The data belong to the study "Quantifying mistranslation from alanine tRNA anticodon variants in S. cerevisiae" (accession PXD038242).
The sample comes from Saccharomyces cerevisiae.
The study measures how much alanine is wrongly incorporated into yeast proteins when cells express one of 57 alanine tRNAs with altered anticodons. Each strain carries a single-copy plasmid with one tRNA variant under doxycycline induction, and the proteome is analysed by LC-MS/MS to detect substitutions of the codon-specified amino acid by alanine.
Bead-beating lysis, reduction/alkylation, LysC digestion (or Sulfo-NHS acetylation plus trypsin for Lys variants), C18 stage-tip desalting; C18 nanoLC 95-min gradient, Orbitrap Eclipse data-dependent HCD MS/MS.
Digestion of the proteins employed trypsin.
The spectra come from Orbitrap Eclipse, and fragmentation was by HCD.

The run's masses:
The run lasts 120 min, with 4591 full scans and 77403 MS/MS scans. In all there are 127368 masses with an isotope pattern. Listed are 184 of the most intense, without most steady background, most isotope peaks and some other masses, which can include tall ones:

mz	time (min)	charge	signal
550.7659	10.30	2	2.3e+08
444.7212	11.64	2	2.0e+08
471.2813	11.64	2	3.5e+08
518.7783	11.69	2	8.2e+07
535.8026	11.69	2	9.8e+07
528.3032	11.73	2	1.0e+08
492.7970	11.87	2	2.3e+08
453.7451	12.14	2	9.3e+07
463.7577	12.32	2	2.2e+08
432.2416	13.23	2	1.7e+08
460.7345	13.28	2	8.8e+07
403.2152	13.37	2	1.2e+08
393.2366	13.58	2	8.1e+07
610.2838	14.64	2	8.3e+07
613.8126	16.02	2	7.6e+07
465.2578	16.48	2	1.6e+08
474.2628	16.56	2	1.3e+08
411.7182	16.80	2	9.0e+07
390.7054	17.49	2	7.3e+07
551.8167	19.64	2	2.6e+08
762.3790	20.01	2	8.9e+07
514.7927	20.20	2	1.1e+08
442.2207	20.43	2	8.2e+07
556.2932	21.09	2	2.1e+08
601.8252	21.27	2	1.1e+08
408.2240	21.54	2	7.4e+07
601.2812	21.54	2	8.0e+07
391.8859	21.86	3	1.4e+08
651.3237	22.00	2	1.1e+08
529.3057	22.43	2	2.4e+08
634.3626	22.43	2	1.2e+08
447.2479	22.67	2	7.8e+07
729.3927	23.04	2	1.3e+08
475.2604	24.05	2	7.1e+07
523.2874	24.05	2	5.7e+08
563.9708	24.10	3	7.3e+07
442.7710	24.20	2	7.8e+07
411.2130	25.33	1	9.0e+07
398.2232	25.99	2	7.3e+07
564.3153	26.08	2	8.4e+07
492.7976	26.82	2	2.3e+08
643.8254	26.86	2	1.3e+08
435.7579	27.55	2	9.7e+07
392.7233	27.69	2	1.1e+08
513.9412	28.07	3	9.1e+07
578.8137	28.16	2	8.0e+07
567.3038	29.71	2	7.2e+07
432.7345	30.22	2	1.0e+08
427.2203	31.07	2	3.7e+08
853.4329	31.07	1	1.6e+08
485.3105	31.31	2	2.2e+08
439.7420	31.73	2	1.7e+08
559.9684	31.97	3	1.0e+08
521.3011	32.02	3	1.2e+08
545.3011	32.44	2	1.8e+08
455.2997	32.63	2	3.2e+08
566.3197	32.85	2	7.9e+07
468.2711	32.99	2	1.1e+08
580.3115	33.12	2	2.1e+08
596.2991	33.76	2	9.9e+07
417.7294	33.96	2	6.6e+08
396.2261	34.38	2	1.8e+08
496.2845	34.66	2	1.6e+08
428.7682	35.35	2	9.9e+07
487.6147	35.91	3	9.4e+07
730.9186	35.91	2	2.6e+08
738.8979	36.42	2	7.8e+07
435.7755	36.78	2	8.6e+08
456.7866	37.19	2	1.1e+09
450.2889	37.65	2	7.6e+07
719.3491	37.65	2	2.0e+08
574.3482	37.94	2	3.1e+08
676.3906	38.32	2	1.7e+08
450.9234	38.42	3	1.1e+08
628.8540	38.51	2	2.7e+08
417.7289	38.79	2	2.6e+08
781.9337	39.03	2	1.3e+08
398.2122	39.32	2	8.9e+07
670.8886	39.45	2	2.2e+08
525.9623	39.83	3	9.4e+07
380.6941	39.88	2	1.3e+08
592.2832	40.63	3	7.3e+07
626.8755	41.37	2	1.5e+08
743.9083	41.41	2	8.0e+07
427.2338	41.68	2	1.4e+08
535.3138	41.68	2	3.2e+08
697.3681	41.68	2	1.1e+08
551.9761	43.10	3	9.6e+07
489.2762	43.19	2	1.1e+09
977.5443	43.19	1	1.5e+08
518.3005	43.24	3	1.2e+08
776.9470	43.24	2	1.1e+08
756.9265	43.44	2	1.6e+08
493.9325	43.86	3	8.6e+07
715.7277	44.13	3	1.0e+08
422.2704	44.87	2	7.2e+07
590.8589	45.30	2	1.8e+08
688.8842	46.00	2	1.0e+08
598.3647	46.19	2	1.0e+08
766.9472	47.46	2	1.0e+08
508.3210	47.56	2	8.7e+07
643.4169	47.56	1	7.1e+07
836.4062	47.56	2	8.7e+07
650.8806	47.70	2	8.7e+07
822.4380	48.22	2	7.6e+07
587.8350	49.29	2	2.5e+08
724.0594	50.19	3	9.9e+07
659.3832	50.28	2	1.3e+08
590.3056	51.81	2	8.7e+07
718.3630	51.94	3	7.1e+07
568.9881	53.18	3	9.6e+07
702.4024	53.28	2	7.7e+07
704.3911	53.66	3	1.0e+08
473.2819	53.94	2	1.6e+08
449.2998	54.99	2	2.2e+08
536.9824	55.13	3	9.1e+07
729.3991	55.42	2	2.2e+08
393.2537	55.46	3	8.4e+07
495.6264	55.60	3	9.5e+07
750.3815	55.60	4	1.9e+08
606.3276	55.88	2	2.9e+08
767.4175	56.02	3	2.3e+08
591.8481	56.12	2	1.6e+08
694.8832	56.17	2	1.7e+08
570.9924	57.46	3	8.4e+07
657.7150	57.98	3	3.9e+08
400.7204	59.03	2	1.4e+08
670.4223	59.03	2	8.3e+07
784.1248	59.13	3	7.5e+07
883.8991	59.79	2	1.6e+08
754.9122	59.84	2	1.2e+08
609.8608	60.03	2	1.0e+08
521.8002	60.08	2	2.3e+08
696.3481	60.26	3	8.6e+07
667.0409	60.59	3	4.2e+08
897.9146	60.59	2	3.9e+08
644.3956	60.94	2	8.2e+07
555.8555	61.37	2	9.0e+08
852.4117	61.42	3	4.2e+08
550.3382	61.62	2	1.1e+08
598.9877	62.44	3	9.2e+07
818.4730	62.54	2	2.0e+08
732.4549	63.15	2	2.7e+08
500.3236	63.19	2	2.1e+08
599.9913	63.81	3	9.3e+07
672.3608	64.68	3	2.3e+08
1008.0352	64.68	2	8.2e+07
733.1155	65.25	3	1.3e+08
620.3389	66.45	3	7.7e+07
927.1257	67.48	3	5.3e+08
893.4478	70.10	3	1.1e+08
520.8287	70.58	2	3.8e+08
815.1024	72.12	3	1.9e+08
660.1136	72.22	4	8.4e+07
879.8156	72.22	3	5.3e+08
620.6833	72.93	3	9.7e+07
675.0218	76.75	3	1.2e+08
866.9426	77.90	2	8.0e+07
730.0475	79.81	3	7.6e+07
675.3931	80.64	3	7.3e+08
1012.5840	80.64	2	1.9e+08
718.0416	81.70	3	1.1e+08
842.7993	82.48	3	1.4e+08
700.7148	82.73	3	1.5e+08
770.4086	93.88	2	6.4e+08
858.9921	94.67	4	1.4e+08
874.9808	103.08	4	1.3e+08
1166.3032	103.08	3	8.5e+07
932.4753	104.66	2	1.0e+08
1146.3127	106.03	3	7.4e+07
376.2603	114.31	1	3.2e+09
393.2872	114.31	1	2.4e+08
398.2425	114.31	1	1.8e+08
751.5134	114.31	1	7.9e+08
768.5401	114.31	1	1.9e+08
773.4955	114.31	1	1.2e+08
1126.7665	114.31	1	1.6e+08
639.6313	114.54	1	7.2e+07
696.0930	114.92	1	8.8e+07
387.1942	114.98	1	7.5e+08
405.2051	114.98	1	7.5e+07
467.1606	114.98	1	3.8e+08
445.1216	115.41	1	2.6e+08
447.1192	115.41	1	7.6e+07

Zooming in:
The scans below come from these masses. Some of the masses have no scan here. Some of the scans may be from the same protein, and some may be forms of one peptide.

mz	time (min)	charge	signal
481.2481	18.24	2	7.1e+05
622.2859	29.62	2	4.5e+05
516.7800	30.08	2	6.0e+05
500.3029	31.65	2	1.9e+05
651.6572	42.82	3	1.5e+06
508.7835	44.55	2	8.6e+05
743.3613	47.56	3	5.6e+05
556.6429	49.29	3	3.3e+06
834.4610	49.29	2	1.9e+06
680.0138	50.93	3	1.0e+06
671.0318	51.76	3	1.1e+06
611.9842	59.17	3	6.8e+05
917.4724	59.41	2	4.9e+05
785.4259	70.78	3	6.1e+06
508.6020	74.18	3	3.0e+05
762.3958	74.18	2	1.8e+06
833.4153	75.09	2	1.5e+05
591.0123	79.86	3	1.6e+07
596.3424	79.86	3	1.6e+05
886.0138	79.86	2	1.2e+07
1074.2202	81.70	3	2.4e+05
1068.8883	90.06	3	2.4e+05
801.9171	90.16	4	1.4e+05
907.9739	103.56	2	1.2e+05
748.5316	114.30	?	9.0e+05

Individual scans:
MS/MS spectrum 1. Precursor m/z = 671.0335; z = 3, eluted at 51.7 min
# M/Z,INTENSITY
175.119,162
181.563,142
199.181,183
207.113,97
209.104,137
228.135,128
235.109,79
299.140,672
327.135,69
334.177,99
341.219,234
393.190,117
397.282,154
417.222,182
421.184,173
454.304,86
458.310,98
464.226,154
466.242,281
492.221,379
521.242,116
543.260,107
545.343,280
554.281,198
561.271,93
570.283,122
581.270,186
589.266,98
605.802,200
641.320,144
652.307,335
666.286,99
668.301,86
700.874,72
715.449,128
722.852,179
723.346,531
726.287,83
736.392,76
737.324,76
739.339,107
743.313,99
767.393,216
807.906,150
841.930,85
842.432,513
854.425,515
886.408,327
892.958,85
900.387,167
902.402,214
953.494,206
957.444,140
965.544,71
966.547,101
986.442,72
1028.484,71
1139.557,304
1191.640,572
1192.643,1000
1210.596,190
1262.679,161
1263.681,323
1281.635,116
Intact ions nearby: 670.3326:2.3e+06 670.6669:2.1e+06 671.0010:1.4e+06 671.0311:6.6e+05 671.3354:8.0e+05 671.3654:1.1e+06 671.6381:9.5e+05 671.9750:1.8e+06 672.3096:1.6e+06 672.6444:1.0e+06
Peak labels:
175.119  y1
417.222  y4
554.281  y5
767.393  y8
854.425  y9
953.494  y10
1139.557  y12
570.283  y12^2+
1210.596  y13
605.802  y13^2+
1281.635  y14
641.320  y14^2+
722.852  y15^2+
807.906  y17^2+
892.958  y18^2+
397.282  b3
454.304  b4
199.181  a2
334.177  internal GLY
341.219  internal LK(ac)G
Matches:
  LLK(ac)GLYAAGEVSGGVHGANR 0.99
From: Fumarate reductase 1 (FRD1, P32614)

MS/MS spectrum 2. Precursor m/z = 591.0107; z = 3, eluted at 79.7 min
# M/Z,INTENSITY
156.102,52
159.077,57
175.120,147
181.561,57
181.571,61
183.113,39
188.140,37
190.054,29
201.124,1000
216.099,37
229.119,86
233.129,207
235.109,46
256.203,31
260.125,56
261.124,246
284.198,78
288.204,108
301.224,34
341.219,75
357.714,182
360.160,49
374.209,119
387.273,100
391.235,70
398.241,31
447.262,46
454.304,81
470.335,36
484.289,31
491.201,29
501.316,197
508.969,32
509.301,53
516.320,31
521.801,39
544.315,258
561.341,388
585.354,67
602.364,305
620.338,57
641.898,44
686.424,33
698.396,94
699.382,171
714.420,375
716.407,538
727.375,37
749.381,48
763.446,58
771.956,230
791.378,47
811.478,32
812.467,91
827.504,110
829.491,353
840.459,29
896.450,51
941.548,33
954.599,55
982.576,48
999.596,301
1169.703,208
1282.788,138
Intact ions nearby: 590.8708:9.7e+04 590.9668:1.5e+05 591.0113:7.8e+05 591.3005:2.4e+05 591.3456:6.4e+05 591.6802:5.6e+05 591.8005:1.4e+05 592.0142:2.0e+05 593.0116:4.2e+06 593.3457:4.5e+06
Peak labels:
175.120  y1
288.204  y2
387.273  y3
501.316  y4
602.364  y5
716.407  y6
829.491  y7
999.596  y8
1169.703  y9
585.354  y9^2+
1282.788  y10
641.898  y10^2+
771.956  y12^2+
229.119  b2
484.289  y4-NH3
698.396  y6-H2O
699.382  y6-NH3
811.478  y7-H2O
812.467  y7-NH3
982.576  y8-NH3
714.420  y11-H2O^2+
763.446  y12-NH3^2+
201.124  a2
216.099  internal NT
233.129  internal PY-CO
256.203  internal LK(ac)-CO
261.124  internal PY
284.198  internal LK(ac)
341.219  internal K(ac)K(ac)
374.209  internal IPY
398.241  internal K(ac)LN
447.262  internal YLK(ac)
454.304  internal LK(ac)K(ac)
544.315  internal PYLK(ac)
827.504  internal PYLK(ac)K(ac)L
Matches:
  DIPYLK(ac)K(ac)LNTNVIR 0.90
From: 1,3-beta-glucanosyltransferase GAS1 (GAS1, P22146)

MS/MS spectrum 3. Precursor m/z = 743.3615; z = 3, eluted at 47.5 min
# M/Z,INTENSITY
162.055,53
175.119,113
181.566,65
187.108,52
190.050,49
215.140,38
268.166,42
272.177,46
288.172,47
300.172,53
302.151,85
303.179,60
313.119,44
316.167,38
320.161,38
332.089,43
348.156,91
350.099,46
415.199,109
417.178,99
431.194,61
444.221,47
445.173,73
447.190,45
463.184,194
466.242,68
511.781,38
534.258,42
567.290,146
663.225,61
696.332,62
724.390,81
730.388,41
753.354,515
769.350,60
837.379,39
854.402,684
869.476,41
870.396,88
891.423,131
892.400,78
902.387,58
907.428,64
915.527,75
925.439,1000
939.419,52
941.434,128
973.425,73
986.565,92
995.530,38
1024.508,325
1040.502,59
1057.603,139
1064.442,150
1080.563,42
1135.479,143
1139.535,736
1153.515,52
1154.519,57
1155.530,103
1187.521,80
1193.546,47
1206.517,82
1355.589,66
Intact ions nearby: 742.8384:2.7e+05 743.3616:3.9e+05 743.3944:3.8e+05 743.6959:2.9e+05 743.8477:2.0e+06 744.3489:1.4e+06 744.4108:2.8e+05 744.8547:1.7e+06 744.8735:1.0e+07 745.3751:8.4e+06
Peak labels:
175.119  y1
892.400  y7
1064.442  y9
1135.479  y10
1206.517  y11
724.390  b6
511.781  b8^2+
215.140  a2
Matches:
  LEDPK(ac)VQK(ac)AAGDTNNSWDR 0.30
  another sequence or form 0.70
From: Hydroxyacylglutathione hydrolase, cytoplasmic isozyme (GLO2, Q05584), if the peptide is right

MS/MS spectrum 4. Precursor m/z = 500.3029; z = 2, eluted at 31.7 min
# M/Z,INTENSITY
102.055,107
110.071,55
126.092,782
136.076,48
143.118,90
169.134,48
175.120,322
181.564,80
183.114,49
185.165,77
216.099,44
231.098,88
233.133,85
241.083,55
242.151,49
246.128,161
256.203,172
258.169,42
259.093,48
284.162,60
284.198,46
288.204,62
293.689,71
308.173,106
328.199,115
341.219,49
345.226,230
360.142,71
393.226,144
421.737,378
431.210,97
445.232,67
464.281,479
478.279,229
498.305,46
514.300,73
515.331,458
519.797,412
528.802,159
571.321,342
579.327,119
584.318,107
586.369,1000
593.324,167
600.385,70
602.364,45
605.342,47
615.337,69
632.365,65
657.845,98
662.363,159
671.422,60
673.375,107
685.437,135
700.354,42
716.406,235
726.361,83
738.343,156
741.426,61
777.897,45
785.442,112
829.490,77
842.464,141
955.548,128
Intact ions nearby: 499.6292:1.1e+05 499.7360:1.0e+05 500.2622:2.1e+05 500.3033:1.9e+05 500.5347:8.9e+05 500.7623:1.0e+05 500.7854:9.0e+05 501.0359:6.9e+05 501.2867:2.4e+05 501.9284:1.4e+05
Against scan 2, this peptide measures about 771.42 Da lighter. Shared peaks include scan 2's y1, y2, y5, y6 and y7.
Peak labels:
175.120  y1
288.204  y2
602.364  y5
716.406  y6
829.490  y7
284.198  b2
143.118  a1
256.203  a2
126.092  Imm-K(ac)-NH3
Matches:
  K(ac)LNTNVIR 0.90
From: 1,3-beta-glucanosyltransferase GAS1 (GAS1, P22146)

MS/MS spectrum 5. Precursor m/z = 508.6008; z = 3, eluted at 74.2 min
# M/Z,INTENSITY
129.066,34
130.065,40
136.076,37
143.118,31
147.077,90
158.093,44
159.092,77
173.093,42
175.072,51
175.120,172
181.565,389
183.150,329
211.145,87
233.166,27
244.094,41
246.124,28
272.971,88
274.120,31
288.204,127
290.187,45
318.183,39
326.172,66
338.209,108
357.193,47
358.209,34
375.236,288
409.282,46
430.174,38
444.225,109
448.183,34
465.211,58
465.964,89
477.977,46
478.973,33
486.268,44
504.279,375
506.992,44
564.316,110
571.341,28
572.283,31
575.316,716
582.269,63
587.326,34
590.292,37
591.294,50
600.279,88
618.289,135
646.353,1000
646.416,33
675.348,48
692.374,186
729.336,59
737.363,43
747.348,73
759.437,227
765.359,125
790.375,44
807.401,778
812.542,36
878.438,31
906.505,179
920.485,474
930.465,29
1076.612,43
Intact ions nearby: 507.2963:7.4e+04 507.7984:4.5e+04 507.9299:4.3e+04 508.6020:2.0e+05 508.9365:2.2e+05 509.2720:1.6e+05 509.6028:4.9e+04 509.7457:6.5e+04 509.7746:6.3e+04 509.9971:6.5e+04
Peak labels:
175.120  y1
288.204  y2
375.236  y3
504.279  y4
575.316  y5
646.353  y6
759.437  y7
906.505  y8
1076.612  y9
175.072  b2
448.183  b4
618.289  b5
765.359  b6
878.438  b7
675.348  b12^2+
158.093  y1-NH3
358.209  y3-NH3
486.268  y4-H2O
244.094  b3-H2O
430.174  b4-H2O
600.279  b5-H2O
747.348  b6-H2O
147.077  a2
590.292  a5
737.363  a6
246.124  internal SW-CO
274.120  internal SW
290.187  internal K(ac)F-CO
318.183  internal K(ac)F
357.193  internal WK(ac)
444.225  internal SWK(ac)
591.294  internal SWK(ac)F
143.118  Imm-K(ac)
159.092  Imm-W
Matches:
  SSSWK(ac)FLAAESLR 0.99
From: Fumarate reductase 1 (FRD1, P32614)

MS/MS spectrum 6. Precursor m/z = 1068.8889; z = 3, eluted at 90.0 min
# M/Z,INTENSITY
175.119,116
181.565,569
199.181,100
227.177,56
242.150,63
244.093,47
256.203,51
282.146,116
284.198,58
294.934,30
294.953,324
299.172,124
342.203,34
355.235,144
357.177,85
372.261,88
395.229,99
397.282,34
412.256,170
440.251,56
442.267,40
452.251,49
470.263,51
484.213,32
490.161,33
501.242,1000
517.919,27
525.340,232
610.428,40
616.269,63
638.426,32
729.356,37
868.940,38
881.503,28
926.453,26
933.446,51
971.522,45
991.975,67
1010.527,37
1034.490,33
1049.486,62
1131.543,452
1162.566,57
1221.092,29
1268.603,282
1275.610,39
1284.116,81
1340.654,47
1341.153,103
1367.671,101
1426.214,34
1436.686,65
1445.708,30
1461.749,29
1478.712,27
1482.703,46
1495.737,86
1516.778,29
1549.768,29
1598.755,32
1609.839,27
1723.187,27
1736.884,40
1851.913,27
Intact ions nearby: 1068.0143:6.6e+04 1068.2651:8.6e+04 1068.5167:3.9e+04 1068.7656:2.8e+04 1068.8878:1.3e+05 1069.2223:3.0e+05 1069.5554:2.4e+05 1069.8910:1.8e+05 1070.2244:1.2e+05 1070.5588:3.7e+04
Peak labels:
175.119  y1
501.242  y4
616.269  y5
729.356  y6
933.446  y8
1034.490  y9
1131.543  y10
1268.603  y11
1367.671  y12
1495.737  y13
1736.884  y15
868.940  y15^2+
1851.913  y16
926.453  y16^2+
991.975  y17^2+
1049.486  y18^2+
1162.566  y20^2+
1284.116  y23^2+
1340.654  y24^2+
227.177  b2
355.235  b3
525.340  b4
638.426  b5
881.503  b8
484.213  y4-NH3
1478.712  y13-NH3
1275.610  y23-NH3^2+
199.181  a2
610.428  a5
242.150  internal LQ
244.093  internal DQ
256.203  internal K(ac)L-CO
284.198  internal K(ac)L
299.172  internal QK(ac)
342.203  internal DLI
357.177  internal DQI
412.256  internal LQK(ac)
490.161  internal DMDQ
1341.153  y24^2+ isotope
Matches:
  LLQK(ac)LGADLIDMDQIQVHPTGFIDPNDR 0.99
From: Fumarate reductase 1 (FRD1, P32614)

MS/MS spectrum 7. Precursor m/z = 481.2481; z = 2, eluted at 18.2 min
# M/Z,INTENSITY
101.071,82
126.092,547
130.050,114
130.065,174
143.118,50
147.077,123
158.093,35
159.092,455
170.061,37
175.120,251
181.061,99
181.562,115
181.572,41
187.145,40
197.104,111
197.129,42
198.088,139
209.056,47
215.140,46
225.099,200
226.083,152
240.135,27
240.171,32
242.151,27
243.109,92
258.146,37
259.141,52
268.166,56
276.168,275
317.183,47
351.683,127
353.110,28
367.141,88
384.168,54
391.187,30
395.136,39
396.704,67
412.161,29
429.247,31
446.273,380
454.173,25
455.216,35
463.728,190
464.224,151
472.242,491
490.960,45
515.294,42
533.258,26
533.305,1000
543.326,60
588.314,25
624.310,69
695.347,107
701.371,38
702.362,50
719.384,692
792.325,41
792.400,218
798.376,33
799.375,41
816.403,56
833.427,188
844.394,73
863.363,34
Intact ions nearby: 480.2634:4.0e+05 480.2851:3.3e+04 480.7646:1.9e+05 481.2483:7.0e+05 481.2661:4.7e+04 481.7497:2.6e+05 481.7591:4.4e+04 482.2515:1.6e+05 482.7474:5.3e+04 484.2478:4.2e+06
Peak labels:
175.120  y1
276.168  y2
446.273  y3
533.305  y4
719.384  y5
833.427  y6
243.109  b2
158.093  y1-NH3
259.141  y2-NH3
429.247  y3-NH3
515.294  y4-H2O
701.371  y5-H2O
702.362  y5-NH3
351.683  y5-NH3^2+
816.403  y6-NH3
225.099  b2-H2O
226.083  b2-NH3
412.161  b3-NH3
101.071  a1
472.242  precursor-H2O^2+
240.135  internal SK(ac)-H2O
258.146  internal SK(ac)
126.092  Imm-K(ac)-NH3
143.118  Imm-K(ac)
159.092  Imm-W
Matches:
  QNWSK(ac)TR 0.99
From: Hydroxyacylglutathione hydrolase, cytoplasmic isozyme (GLO2, Q05584)

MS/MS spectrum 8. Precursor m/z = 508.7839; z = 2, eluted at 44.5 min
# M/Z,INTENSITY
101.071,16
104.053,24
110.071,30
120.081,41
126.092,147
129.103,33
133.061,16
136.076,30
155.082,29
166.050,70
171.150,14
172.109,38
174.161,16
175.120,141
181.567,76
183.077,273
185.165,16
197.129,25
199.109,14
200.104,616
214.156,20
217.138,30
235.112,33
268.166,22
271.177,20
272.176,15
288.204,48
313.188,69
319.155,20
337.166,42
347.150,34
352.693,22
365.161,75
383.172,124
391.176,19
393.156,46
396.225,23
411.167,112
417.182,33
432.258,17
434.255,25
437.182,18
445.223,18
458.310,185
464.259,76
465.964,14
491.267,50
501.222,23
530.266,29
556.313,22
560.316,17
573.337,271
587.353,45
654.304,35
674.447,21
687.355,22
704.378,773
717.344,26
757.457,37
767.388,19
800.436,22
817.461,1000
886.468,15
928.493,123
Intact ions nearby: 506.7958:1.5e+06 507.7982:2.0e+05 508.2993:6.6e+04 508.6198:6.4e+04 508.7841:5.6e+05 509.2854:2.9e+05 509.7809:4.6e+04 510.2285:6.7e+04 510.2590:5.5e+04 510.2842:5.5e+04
Peak labels:
175.120  y1
288.204  y2
458.310  y3
573.337  y4
704.378  y5
352.693  y5^2+
817.461  y6
200.104  b2
313.188  b3
271.177  y2-NH3
556.313  y4-NH3
687.355  y5-NH3
800.436  y6-NH3
928.493  y7-NH3
464.259  y7-H2O^2+
183.077  b2-NH3
172.109  a2
417.182  internal MDK(ac)
530.266  internal IMDK(ac)
101.071  Imm-Q
104.053  Imm-M
126.092  Imm-K(ac)-NH3
Matches:
  AQIMDK(ac)LR 0.99
From: Hydroxyacylglutathione hydrolase, cytoplasmic isozyme (GLO2, Q05584)

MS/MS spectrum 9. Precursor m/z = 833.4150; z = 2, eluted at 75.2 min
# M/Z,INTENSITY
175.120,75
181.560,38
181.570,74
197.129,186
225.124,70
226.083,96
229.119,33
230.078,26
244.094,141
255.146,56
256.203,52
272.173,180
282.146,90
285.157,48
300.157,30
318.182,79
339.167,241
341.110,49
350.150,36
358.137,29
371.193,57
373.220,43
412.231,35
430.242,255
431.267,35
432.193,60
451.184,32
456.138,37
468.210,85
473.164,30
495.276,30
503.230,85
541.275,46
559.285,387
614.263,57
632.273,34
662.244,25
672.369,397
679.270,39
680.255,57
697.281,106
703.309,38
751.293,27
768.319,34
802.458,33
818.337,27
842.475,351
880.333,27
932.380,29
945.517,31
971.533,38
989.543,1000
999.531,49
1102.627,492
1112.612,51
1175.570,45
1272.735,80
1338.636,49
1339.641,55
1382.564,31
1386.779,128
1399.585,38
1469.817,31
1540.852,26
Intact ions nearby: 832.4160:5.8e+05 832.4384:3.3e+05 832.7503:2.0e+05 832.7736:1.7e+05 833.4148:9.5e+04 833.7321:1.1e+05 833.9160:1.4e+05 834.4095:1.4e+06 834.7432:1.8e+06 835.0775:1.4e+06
Peak labels:
175.120  y1
802.458  y6
1175.570  y9
1338.636  y10
229.119  b2
1339.641  y10 isotope
Matches:
  LDVYDEEWLNTIR 0.90
From: Seipin (SEI1, Q06058)

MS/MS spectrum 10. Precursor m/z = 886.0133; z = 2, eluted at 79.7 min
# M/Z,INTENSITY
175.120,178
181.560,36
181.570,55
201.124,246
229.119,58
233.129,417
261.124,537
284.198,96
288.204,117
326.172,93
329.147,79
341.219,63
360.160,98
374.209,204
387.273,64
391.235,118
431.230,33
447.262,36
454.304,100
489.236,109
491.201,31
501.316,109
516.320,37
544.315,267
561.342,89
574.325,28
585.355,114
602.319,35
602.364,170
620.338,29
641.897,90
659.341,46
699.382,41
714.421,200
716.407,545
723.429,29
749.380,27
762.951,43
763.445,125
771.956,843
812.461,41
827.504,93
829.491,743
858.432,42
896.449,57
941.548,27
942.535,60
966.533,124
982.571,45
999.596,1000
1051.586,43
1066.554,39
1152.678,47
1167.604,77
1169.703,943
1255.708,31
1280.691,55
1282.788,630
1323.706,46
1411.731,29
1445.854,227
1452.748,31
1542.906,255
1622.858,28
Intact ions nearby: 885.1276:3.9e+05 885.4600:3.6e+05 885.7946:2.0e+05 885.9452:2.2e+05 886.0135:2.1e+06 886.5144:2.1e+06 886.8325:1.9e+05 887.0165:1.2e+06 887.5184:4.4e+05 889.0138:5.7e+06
Same neutral mass as scan 2, at another charge and at about the same time. The peaks in common include scan 2's y6, y7, y8, y9, y9^2+, y10, y10^2+ and y12^2+.
Peak labels:
175.120  y1
288.204  y2
387.273  y3
501.316  y4
602.364  y5
716.407  y6
829.491  y7
999.596  y8
1169.703  y9
585.355  y9^2+
1282.788  y10
641.897  y10^2+
1445.854  y11
723.429  y11^2+
1542.906  y12
771.956  y12^2+
229.119  b2
326.172  b3
489.236  b4
602.319  b5
942.535  b7
699.382  y6-NH3
812.461  y7-NH3
982.571  y8-NH3
1152.678  y9-NH3
714.421  y11-H2O^2+
762.951  y12-H2O^2+
763.445  y12-NH3^2+
201.124  a2
574.325  a5
233.129  internal PY-CO
261.124  internal PY
284.198  internal LK(ac)
341.219  internal K(ac)K(ac)
374.209  internal IPY
447.262  internal YLK(ac)
454.304  internal LK(ac)K(ac)
544.315  internal PYLK(ac)
827.504  internal PYLK(ac)K(ac)L
Matches:
  DIPYLK(ac)K(ac)LNTNVIR 0.90
From: 1,3-beta-glucanosyltransferase GAS1 (GAS1, P22146)

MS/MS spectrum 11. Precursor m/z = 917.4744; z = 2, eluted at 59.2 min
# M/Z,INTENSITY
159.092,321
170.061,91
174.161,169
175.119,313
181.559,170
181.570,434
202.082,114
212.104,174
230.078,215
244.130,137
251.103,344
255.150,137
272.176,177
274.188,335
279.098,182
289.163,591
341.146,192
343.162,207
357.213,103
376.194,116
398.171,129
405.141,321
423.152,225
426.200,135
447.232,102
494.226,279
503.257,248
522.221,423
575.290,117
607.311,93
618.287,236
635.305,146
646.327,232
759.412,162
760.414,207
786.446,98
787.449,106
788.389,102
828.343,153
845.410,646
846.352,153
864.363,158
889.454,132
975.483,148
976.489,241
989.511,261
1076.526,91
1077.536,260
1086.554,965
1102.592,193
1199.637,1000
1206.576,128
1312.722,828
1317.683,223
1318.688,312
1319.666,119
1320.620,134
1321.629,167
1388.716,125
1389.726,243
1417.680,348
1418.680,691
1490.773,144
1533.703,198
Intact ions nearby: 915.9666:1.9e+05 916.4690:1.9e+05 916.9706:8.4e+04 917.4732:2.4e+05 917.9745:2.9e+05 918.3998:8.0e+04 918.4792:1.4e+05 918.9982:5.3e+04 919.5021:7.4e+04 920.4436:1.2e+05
Peak labels:
175.119  y1
289.163  y2
503.257  y4
618.287  y5
788.389  y6
845.410  y7
1086.554  y9
1199.637  y10
1312.722  y11
279.098  b2
423.152  b4
522.221  b5
635.305  b6
405.141  b4-H2O
251.103  a2
494.226  a5
607.311  a6
202.082  internal DN-CO
230.078  internal DN
244.130  internal SGV
343.162  internal GK(ac)D
357.213  internal SGVI
Matches:
  DYSGVIIK(ac)AGK(ac)DVDNR 0.90
From: Protein YIM1 (YIM1, P28625)

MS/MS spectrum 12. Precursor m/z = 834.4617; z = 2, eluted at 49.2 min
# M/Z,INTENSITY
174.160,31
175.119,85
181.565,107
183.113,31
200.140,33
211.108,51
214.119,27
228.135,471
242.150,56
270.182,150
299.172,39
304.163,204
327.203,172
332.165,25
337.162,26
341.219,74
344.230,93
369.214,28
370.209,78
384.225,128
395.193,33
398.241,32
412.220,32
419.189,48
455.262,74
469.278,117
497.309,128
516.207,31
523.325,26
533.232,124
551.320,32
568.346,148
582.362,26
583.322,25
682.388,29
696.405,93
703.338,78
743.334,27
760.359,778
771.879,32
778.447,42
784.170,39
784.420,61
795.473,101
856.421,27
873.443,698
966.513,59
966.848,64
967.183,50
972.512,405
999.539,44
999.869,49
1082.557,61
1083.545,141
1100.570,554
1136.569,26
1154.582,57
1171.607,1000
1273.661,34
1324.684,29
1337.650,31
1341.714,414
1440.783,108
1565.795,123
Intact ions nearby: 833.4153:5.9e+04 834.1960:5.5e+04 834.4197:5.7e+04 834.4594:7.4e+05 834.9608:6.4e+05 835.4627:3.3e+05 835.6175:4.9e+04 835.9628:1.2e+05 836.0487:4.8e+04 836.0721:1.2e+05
Peak labels:
175.119  y1
304.163  y2
419.189  y3
533.232  y4
703.338  y5
760.359  y6
873.443  y7
972.512  y8
1100.570  y9
1171.607  y10
1341.714  y11
1440.783  y12
228.135  b2
327.203  b3
497.309  b4
568.346  b5
696.405  b6
795.473  b7
398.241  b7^2+
516.207  y4-NH3
743.334  y6-NH3
856.421  y7-NH3
1082.557  y9-H2O
1083.545  y9-NH3
1154.582  y10-NH3
1324.684  y11-NH3
211.108  b2-NH3
551.320  b5-NH3
778.447  b7-NH3
200.140  a2
214.119  internal NV
242.150  internal K(ac)A
270.182  internal VK(ac)
299.172  internal AQV
341.219  internal VK(ac)A
370.209  internal K(ac)AQ
384.225  internal NVK(ac)
455.262  internal NVK(ac)A
469.278  internal VK(ac)AQ
Matches:
  INVK(ac)AQVIGK(ac)NDER 0.90
From: Fumarate reductase 1 (FRD1, P32614)

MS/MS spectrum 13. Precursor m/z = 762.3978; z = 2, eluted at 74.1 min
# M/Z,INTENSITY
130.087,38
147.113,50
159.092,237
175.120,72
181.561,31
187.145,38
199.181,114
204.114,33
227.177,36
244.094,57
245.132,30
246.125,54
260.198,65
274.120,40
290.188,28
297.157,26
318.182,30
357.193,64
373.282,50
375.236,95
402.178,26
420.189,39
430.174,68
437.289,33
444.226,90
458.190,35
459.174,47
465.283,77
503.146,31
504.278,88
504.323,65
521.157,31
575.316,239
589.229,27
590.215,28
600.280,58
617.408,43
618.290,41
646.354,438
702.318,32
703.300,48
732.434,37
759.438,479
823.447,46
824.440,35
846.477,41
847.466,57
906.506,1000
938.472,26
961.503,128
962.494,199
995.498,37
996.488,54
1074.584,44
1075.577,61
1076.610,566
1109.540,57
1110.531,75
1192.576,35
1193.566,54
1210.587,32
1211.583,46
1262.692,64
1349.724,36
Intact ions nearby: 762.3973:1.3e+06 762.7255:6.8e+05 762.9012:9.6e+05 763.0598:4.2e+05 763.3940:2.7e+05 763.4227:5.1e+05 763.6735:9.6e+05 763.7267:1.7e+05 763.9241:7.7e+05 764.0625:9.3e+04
Same neutral mass as scan 5, at another charge and at about the same time. The peaks in common include that scan's y1, y3, y4, y5, y6, y7, y8 and y9.
Peak labels:
175.120  y1
375.236  y3
504.278  y4
575.316  y5
646.354  y6
759.438  y7
906.506  y8
1076.610  y9
1262.692  y10
1349.724  y11
618.290  b5
244.094  b3-H2O
430.174  b4-H2O
600.280  b5-H2O
246.125  internal SW-CO
274.120  internal SW
290.188  internal K(ac)F-CO
318.182  internal K(ac)F
357.193  internal WK(ac)
444.226  internal SWK(ac)
159.092  Imm-W
Matches:
  SSSWK(ac)FLAAESLR 0.99
From: Fumarate reductase 1 (FRD1, P32614)

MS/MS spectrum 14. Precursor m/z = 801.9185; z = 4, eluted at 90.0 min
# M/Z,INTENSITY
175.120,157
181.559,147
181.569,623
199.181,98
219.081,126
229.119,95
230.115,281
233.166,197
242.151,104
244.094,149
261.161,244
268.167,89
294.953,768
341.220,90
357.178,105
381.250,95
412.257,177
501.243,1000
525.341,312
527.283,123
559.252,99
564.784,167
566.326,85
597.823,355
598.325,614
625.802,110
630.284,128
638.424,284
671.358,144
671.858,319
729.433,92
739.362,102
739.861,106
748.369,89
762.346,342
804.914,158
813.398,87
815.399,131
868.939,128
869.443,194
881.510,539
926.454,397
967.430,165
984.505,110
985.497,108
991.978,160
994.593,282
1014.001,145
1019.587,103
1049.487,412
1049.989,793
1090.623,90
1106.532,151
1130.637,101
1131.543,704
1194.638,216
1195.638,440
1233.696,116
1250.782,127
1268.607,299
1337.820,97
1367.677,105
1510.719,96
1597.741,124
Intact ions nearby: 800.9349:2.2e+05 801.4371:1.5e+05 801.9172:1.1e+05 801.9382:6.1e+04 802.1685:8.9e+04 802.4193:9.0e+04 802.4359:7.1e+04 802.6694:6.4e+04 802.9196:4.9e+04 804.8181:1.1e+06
Same neutral mass as scan 6, in a different charge state and at about the same time. Recurring here: scan 6's y4, y10, y11, y12, y15^2+, y16^2+, y17^2+ and y18^2+.
Peak labels:
175.120  y1
501.243  y4
1131.543  y10
1268.607  y11
1367.677  y12
748.369  y13^2+
804.914  y14^2+
868.939  y15^2+
926.454  y16^2+
991.978  y17^2+
1049.487  y18^2+
525.341  b4
638.424  b5
881.510  b8
994.593  b9
625.802  y11-H2O^2+
739.362  y13-H2O^2+
739.861  y13-NH3^2+
199.181  a2
242.151  internal LGA
244.094  internal GAD
341.220  internal K(ac)LG
357.178  internal DQI
412.257  internal LQK(ac)
869.443  y15^2+ isotope
1049.989  y18^2+ isotope
Matches:
  LLQK(ac)LGADLIDMDQIQVHPTGFIDPNDR 0.98
From: Fumarate reductase 1 (FRD1, P32614)

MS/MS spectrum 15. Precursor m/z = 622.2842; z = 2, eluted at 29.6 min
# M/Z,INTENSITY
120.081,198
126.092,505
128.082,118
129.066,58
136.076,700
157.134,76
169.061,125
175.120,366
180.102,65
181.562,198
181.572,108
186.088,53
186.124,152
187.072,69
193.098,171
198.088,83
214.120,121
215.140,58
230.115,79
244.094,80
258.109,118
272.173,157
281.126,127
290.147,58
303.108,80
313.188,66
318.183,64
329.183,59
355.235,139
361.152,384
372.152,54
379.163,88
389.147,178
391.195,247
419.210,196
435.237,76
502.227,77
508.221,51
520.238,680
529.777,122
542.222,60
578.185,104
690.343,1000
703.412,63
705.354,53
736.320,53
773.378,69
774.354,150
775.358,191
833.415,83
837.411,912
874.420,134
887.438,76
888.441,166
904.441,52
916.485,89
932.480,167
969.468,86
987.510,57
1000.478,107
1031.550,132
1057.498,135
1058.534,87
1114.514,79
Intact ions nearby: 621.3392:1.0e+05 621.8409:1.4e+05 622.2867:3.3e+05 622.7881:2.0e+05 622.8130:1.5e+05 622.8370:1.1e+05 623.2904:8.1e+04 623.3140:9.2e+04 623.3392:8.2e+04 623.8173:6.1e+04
Peak labels:
175.120  y1
290.147  y2
391.195  y3
520.238  y4
690.343  y5
837.411  y6
419.210  y6^2+
1000.478  y7
1057.498  y8
1114.514  y9
187.072  b2
244.094  b3
502.227  y4-H2O
169.061  b2-H2O
389.147  b4-H2O
318.183  internal FK(ac)
120.081  Imm-F
126.092  Imm-K(ac)-NH3
136.076  Imm-Y
Matches:
  EGGYFK(ac)ETDR 0.99
From: Uncharacterized protein YML079W (YML079W, Q03629)

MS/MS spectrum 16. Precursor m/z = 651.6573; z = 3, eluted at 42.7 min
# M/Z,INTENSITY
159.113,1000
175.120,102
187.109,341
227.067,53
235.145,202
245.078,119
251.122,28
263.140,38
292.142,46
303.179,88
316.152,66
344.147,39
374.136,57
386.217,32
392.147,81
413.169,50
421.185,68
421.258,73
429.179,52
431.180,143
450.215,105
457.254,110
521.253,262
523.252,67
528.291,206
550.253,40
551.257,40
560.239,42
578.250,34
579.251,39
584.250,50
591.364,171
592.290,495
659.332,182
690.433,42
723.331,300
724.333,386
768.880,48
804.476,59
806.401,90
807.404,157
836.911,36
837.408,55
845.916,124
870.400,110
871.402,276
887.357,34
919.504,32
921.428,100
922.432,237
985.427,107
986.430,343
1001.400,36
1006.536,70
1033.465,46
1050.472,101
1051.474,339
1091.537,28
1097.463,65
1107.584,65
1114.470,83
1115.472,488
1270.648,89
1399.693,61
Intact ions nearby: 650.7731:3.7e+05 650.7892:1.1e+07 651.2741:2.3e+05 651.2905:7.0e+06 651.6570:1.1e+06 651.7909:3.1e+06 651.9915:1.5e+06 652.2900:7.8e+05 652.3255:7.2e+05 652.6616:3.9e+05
Peak labels:
175.120  y1
421.258  y3
591.364  y4
690.433  y5
804.476  y6
919.504  y7
1006.536  y8
1107.584  y9
1270.648  y10
1399.693  y11
768.880  y12^2+
845.916  y14^2+
263.140  b2
836.911  y14-H2O^2+
837.408  y14-NH3^2+
235.145  a2
Matches:
  VYPGHEYTSDNVK(ac)FVR 0.90
From: Hydroxyacylglutathione hydrolase, cytoplasmic isozyme (GLO2, Q05584)

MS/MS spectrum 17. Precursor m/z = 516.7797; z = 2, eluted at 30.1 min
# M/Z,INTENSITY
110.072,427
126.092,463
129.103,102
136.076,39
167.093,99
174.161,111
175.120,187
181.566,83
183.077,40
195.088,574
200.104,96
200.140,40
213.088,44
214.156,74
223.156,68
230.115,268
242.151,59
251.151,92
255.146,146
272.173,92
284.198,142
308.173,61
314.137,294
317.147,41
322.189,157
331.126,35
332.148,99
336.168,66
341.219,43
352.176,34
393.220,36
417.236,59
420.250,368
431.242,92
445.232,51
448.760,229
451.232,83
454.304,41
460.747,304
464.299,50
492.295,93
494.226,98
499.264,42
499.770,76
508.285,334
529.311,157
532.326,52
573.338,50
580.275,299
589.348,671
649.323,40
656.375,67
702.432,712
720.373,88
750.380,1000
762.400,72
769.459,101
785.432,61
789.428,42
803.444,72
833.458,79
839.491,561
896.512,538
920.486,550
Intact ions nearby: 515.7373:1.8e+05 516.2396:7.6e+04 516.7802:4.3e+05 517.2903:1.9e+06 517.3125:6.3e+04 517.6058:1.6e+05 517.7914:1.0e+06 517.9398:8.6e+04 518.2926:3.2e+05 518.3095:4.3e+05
Compared with scan 8, the neutral mass is about 15.99 Da heavier. Shared peaks include that scan's b2, y1 and y4. Shifted by that mass: scan 8's y5 to 720.373, y6 to 833.458.
Peak labels:
175.120  y1
573.338  y4
720.373  y5
833.458  y6
417.236  y6^2+
200.104  b2
656.375  y5-CH4SO
352.176  y5-NH3^2+
769.459  y6-CH4SO
183.077  b2-NH3
126.092  Imm-K(ac)-NH3
Matches:
  AQIM(ox)DK(ac)LR 0.90
From: Hydroxyacylglutathione hydrolase, cytoplasmic isozyme (GLO2, Q05584)

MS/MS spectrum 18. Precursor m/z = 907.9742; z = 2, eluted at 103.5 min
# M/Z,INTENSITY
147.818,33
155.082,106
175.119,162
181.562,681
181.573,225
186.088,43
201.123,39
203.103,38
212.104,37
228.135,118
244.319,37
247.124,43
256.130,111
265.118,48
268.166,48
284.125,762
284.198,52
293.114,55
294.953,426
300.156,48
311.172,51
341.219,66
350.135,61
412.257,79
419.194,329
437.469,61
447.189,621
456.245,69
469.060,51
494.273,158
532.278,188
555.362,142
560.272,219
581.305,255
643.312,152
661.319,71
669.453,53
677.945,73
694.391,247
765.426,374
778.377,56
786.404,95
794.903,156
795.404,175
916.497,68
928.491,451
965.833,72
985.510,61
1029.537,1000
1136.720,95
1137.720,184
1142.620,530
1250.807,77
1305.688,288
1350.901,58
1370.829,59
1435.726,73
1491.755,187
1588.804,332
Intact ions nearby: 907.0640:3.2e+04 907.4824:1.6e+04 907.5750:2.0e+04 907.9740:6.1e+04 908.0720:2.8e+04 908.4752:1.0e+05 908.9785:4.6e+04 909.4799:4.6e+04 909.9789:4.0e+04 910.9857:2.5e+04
Peak labels: -
Matches: not identified

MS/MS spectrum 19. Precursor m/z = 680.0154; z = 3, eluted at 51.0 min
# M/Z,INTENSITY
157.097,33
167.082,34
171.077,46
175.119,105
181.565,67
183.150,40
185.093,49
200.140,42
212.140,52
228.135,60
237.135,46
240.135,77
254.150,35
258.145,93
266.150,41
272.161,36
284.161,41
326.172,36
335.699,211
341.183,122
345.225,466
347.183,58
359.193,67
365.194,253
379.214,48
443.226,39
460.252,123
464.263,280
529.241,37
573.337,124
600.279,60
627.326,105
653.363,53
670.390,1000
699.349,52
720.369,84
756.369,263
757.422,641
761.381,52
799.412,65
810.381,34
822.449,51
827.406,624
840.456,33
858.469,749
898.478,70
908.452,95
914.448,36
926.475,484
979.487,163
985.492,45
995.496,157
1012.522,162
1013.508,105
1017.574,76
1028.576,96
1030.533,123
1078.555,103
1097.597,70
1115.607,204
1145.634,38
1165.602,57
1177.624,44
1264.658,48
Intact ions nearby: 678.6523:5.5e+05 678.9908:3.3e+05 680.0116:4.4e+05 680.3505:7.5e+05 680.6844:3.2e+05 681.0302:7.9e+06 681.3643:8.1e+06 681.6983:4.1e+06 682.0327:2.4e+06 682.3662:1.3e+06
Peak labels: -
Matches: no peptide assigned

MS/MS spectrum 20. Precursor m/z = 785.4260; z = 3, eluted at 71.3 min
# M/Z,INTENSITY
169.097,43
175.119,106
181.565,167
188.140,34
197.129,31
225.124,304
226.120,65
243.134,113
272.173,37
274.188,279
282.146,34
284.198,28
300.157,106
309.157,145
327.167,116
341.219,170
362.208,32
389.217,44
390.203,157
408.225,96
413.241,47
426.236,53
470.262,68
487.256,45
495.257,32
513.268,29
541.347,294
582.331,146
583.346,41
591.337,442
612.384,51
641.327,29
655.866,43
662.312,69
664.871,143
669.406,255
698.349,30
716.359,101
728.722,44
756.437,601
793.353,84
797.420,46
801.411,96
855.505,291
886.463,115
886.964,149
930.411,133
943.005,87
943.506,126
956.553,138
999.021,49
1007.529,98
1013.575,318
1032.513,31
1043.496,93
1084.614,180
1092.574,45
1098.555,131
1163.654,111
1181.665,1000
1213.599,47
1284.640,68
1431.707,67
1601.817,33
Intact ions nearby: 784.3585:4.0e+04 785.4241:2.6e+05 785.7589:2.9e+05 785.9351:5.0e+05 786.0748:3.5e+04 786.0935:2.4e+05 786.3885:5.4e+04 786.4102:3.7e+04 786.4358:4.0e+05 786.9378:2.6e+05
Peak labels: -
Matches: none found

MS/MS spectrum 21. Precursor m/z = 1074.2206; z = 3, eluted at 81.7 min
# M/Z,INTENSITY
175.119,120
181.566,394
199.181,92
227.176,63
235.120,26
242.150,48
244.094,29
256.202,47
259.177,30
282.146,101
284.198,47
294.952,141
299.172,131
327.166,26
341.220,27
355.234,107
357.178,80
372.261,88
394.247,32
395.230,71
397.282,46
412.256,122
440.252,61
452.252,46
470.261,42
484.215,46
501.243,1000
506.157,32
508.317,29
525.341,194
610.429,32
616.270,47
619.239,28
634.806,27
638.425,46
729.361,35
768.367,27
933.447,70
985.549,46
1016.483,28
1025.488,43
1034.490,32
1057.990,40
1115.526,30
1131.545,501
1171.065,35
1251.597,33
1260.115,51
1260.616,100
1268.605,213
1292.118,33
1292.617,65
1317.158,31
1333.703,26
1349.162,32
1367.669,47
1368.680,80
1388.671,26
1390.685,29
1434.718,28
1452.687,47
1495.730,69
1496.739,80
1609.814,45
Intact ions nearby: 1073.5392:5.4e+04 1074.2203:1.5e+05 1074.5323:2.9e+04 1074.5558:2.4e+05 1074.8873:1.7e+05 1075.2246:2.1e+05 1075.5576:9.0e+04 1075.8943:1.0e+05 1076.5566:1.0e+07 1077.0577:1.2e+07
Relative to scan 14, the neutral mass is about 16.00 Da heavier. Recurring here: that scan's b4, b5, y1, y4, y10, y11 and y12.
Peak labels:
175.119  y1
501.243  y4
616.270  y5
729.361  y6
933.447  y8
1034.490  y9
1131.545  y10
1268.605  y11
634.806  y11^2+
1367.669  y12
1495.730  y13
1292.118  y23^2+
227.176  b2
355.234  b3
525.341  b4
638.425  b5
484.215  y4-NH3
1016.483  y9-H2O
1260.115  y23-CH4SO^2+
508.317  b4-NH3
199.181  a2
610.429  a5
235.120  internal HP
242.150  internal LQ
244.094  internal DQ
256.202  internal K(ac)L-CO
284.198  internal K(ac)L
299.172  internal QK(ac)
341.220  internal K(ac)LG
357.178  internal DQI
412.256  internal LQK(ac)
506.157  internal DM(ox)DQ
1260.616  y23-CH4SO^2+ isotope
1292.617  y23^2+ isotope
1496.739  y13 isotope
Matches:
  LLQK(ac)LGADLIDM(ox)DQIQVHPTGFIDPNDR 0.99
From: Fumarate reductase 1 (FRD1, P32614)

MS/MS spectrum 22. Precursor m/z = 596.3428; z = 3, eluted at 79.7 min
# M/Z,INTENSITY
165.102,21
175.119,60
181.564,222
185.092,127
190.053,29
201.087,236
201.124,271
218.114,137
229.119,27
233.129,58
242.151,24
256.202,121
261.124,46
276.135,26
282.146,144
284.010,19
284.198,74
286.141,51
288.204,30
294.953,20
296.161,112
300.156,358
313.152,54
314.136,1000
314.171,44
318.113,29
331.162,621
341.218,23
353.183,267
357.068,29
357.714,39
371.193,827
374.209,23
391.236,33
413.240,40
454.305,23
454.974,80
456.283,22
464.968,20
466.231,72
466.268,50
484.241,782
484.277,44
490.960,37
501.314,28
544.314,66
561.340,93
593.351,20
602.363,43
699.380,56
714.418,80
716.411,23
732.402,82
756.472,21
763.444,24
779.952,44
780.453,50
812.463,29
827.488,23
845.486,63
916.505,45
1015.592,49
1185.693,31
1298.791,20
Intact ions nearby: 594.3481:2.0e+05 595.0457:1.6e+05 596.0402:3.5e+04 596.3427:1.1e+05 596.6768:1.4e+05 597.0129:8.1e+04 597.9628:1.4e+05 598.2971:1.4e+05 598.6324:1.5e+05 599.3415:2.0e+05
Peak labels:
175.119  y1
288.204  y2
501.314  y4
602.363  y5
716.411  y6
1185.693  y9
593.351  y9^2+
1298.791  y10
779.952  y12^2+
229.119  b2
699.380  y6-NH3
812.463  y7-NH3
827.488  y13-H2O^2+
201.124  a2
780.453  y12^2+ isotope
Matches:
  DIPYLK(succ)KLNTNVIR 0.25
  DIPYLKK(succ)LNTNVIR 0.15
  another sequence or form 0.60
The site of the modification is ambiguous.
From: 1,3-beta-glucanosyltransferase GAS1 (GAS1, P22146), if the peptide is right

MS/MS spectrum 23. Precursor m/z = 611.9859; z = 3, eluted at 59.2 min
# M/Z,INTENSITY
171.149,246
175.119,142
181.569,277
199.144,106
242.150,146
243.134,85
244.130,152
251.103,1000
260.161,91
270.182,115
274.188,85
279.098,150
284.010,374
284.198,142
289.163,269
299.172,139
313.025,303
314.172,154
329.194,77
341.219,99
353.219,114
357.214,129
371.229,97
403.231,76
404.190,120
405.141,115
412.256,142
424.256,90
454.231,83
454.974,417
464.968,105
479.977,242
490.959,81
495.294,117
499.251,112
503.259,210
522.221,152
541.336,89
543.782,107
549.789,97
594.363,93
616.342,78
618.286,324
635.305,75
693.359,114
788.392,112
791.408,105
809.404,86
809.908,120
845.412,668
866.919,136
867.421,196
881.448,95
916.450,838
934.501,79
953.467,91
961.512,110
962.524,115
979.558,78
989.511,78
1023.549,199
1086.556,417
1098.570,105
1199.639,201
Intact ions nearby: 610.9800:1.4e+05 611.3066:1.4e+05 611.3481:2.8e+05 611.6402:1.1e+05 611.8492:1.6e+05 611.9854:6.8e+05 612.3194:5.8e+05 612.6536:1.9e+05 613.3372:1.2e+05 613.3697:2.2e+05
The same neutral mass as scan 11, in a different charge state and at about the same time. Shared peaks include scan 11's y1, y2, y4, y5, y6, y7, y9 and y10.
Peak labels:
175.119  y1
289.163  y2
404.190  y3
503.259  y4
618.286  y5
788.392  y6
845.412  y7
916.450  y8
1086.556  y9
543.782  y9^2+
1199.639  y10
279.098  b2
522.221  b5
635.305  b6
405.141  b4-H2O
251.103  a2
242.150  internal K(ac)A
244.130  internal SGV
270.182  internal GVI
284.198  internal IK(ac)
299.172  internal K(ac)AG
357.214  internal SGVI
412.256  internal IK(ac)AG
Matches:
  DYSGVIIK(ac)AGK(ac)DVDNR 0.90
From: Protein YIM1 (YIM1, P28625)

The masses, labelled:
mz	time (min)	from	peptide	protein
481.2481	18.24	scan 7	QNWSK(ac)TR	GLO2
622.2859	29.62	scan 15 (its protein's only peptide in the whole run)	EGGYFK(ac)ETDR	YML079W (rests on one peptide)
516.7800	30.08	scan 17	AQIM(ox)DK(ac)LR	GLO2
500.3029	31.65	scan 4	K(ac)LNTNVIR	GAS1
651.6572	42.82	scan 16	VYPGHEYTSDNVK(ac)FVR	GLO2
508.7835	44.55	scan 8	AQIMDK(ac)LR	GLO2
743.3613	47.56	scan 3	LEDPK(ac)VQK(ac)AAGDTNNSWDR (only a guess)	GLO2, if the peptide is right
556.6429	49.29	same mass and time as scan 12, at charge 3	INVK(ac)AQVIGK(ac)NDER	FRD1
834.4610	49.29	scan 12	INVK(ac)AQVIGK(ac)NDER	FRD1
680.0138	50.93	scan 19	not assigned	-
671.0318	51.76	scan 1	LLK(ac)GLYAAGEVSGGVHGANR	FRD1
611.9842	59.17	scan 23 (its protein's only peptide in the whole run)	DYSGVIIK(ac)AGK(ac)DVDNR	YIM1 (rests on one peptide)
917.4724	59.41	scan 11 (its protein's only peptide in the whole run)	DYSGVIIK(ac)AGK(ac)DVDNR	YIM1 (rests on one peptide)
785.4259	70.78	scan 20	not assigned	-
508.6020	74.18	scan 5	SSSWK(ac)FLAAESLR	FRD1
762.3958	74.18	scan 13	SSSWK(ac)FLAAESLR	FRD1
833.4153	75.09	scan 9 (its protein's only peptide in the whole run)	LDVYDEEWLNTIR	SEI1 (rests on one peptide)
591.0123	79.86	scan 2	DIPYLK(ac)K(ac)LNTNVIR	GAS1
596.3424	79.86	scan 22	DIPYLK(succ)KLNTNVIR (only a guess)	GAS1, if the peptide is right
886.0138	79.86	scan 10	DIPYLK(ac)K(ac)LNTNVIR	GAS1
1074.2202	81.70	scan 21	LLQK(ac)LGADLIDM(ox)DQIQVHPTGFIDPNDR	FRD1
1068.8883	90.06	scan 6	LLQK(ac)LGADLIDMDQIQVHPTGFIDPNDR	FRD1
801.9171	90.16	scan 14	LLQK(ac)LGADLIDMDQIQVHPTGFIDPNDR	FRD1
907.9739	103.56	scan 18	not assigned	-
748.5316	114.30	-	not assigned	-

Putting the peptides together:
- Scans 1, 5, 6, 12, 13, 14 and 21: 4 peptides of Fumarate reductase 1 (FRD1, P32614). These scans cover residues 232-272 and 412-445 of its 470 residues.
- Scans 2, 4 and 10: 2 peptides of 1,3-beta-glucanosyltransferase GAS1 (GAS1, P22146). These scans cover residues 77-90 of its 559 residues. Scan 22 may belong here too.
- Scans 7, 8, 16 and 17: 3 peptides of Hydroxyacylglutathione hydrolase, cytoplasmic isozyme (GLO2, Q05584). These scans cover residues 177-199 and 261-268 of its 274 residues. Scan 3 may belong here too.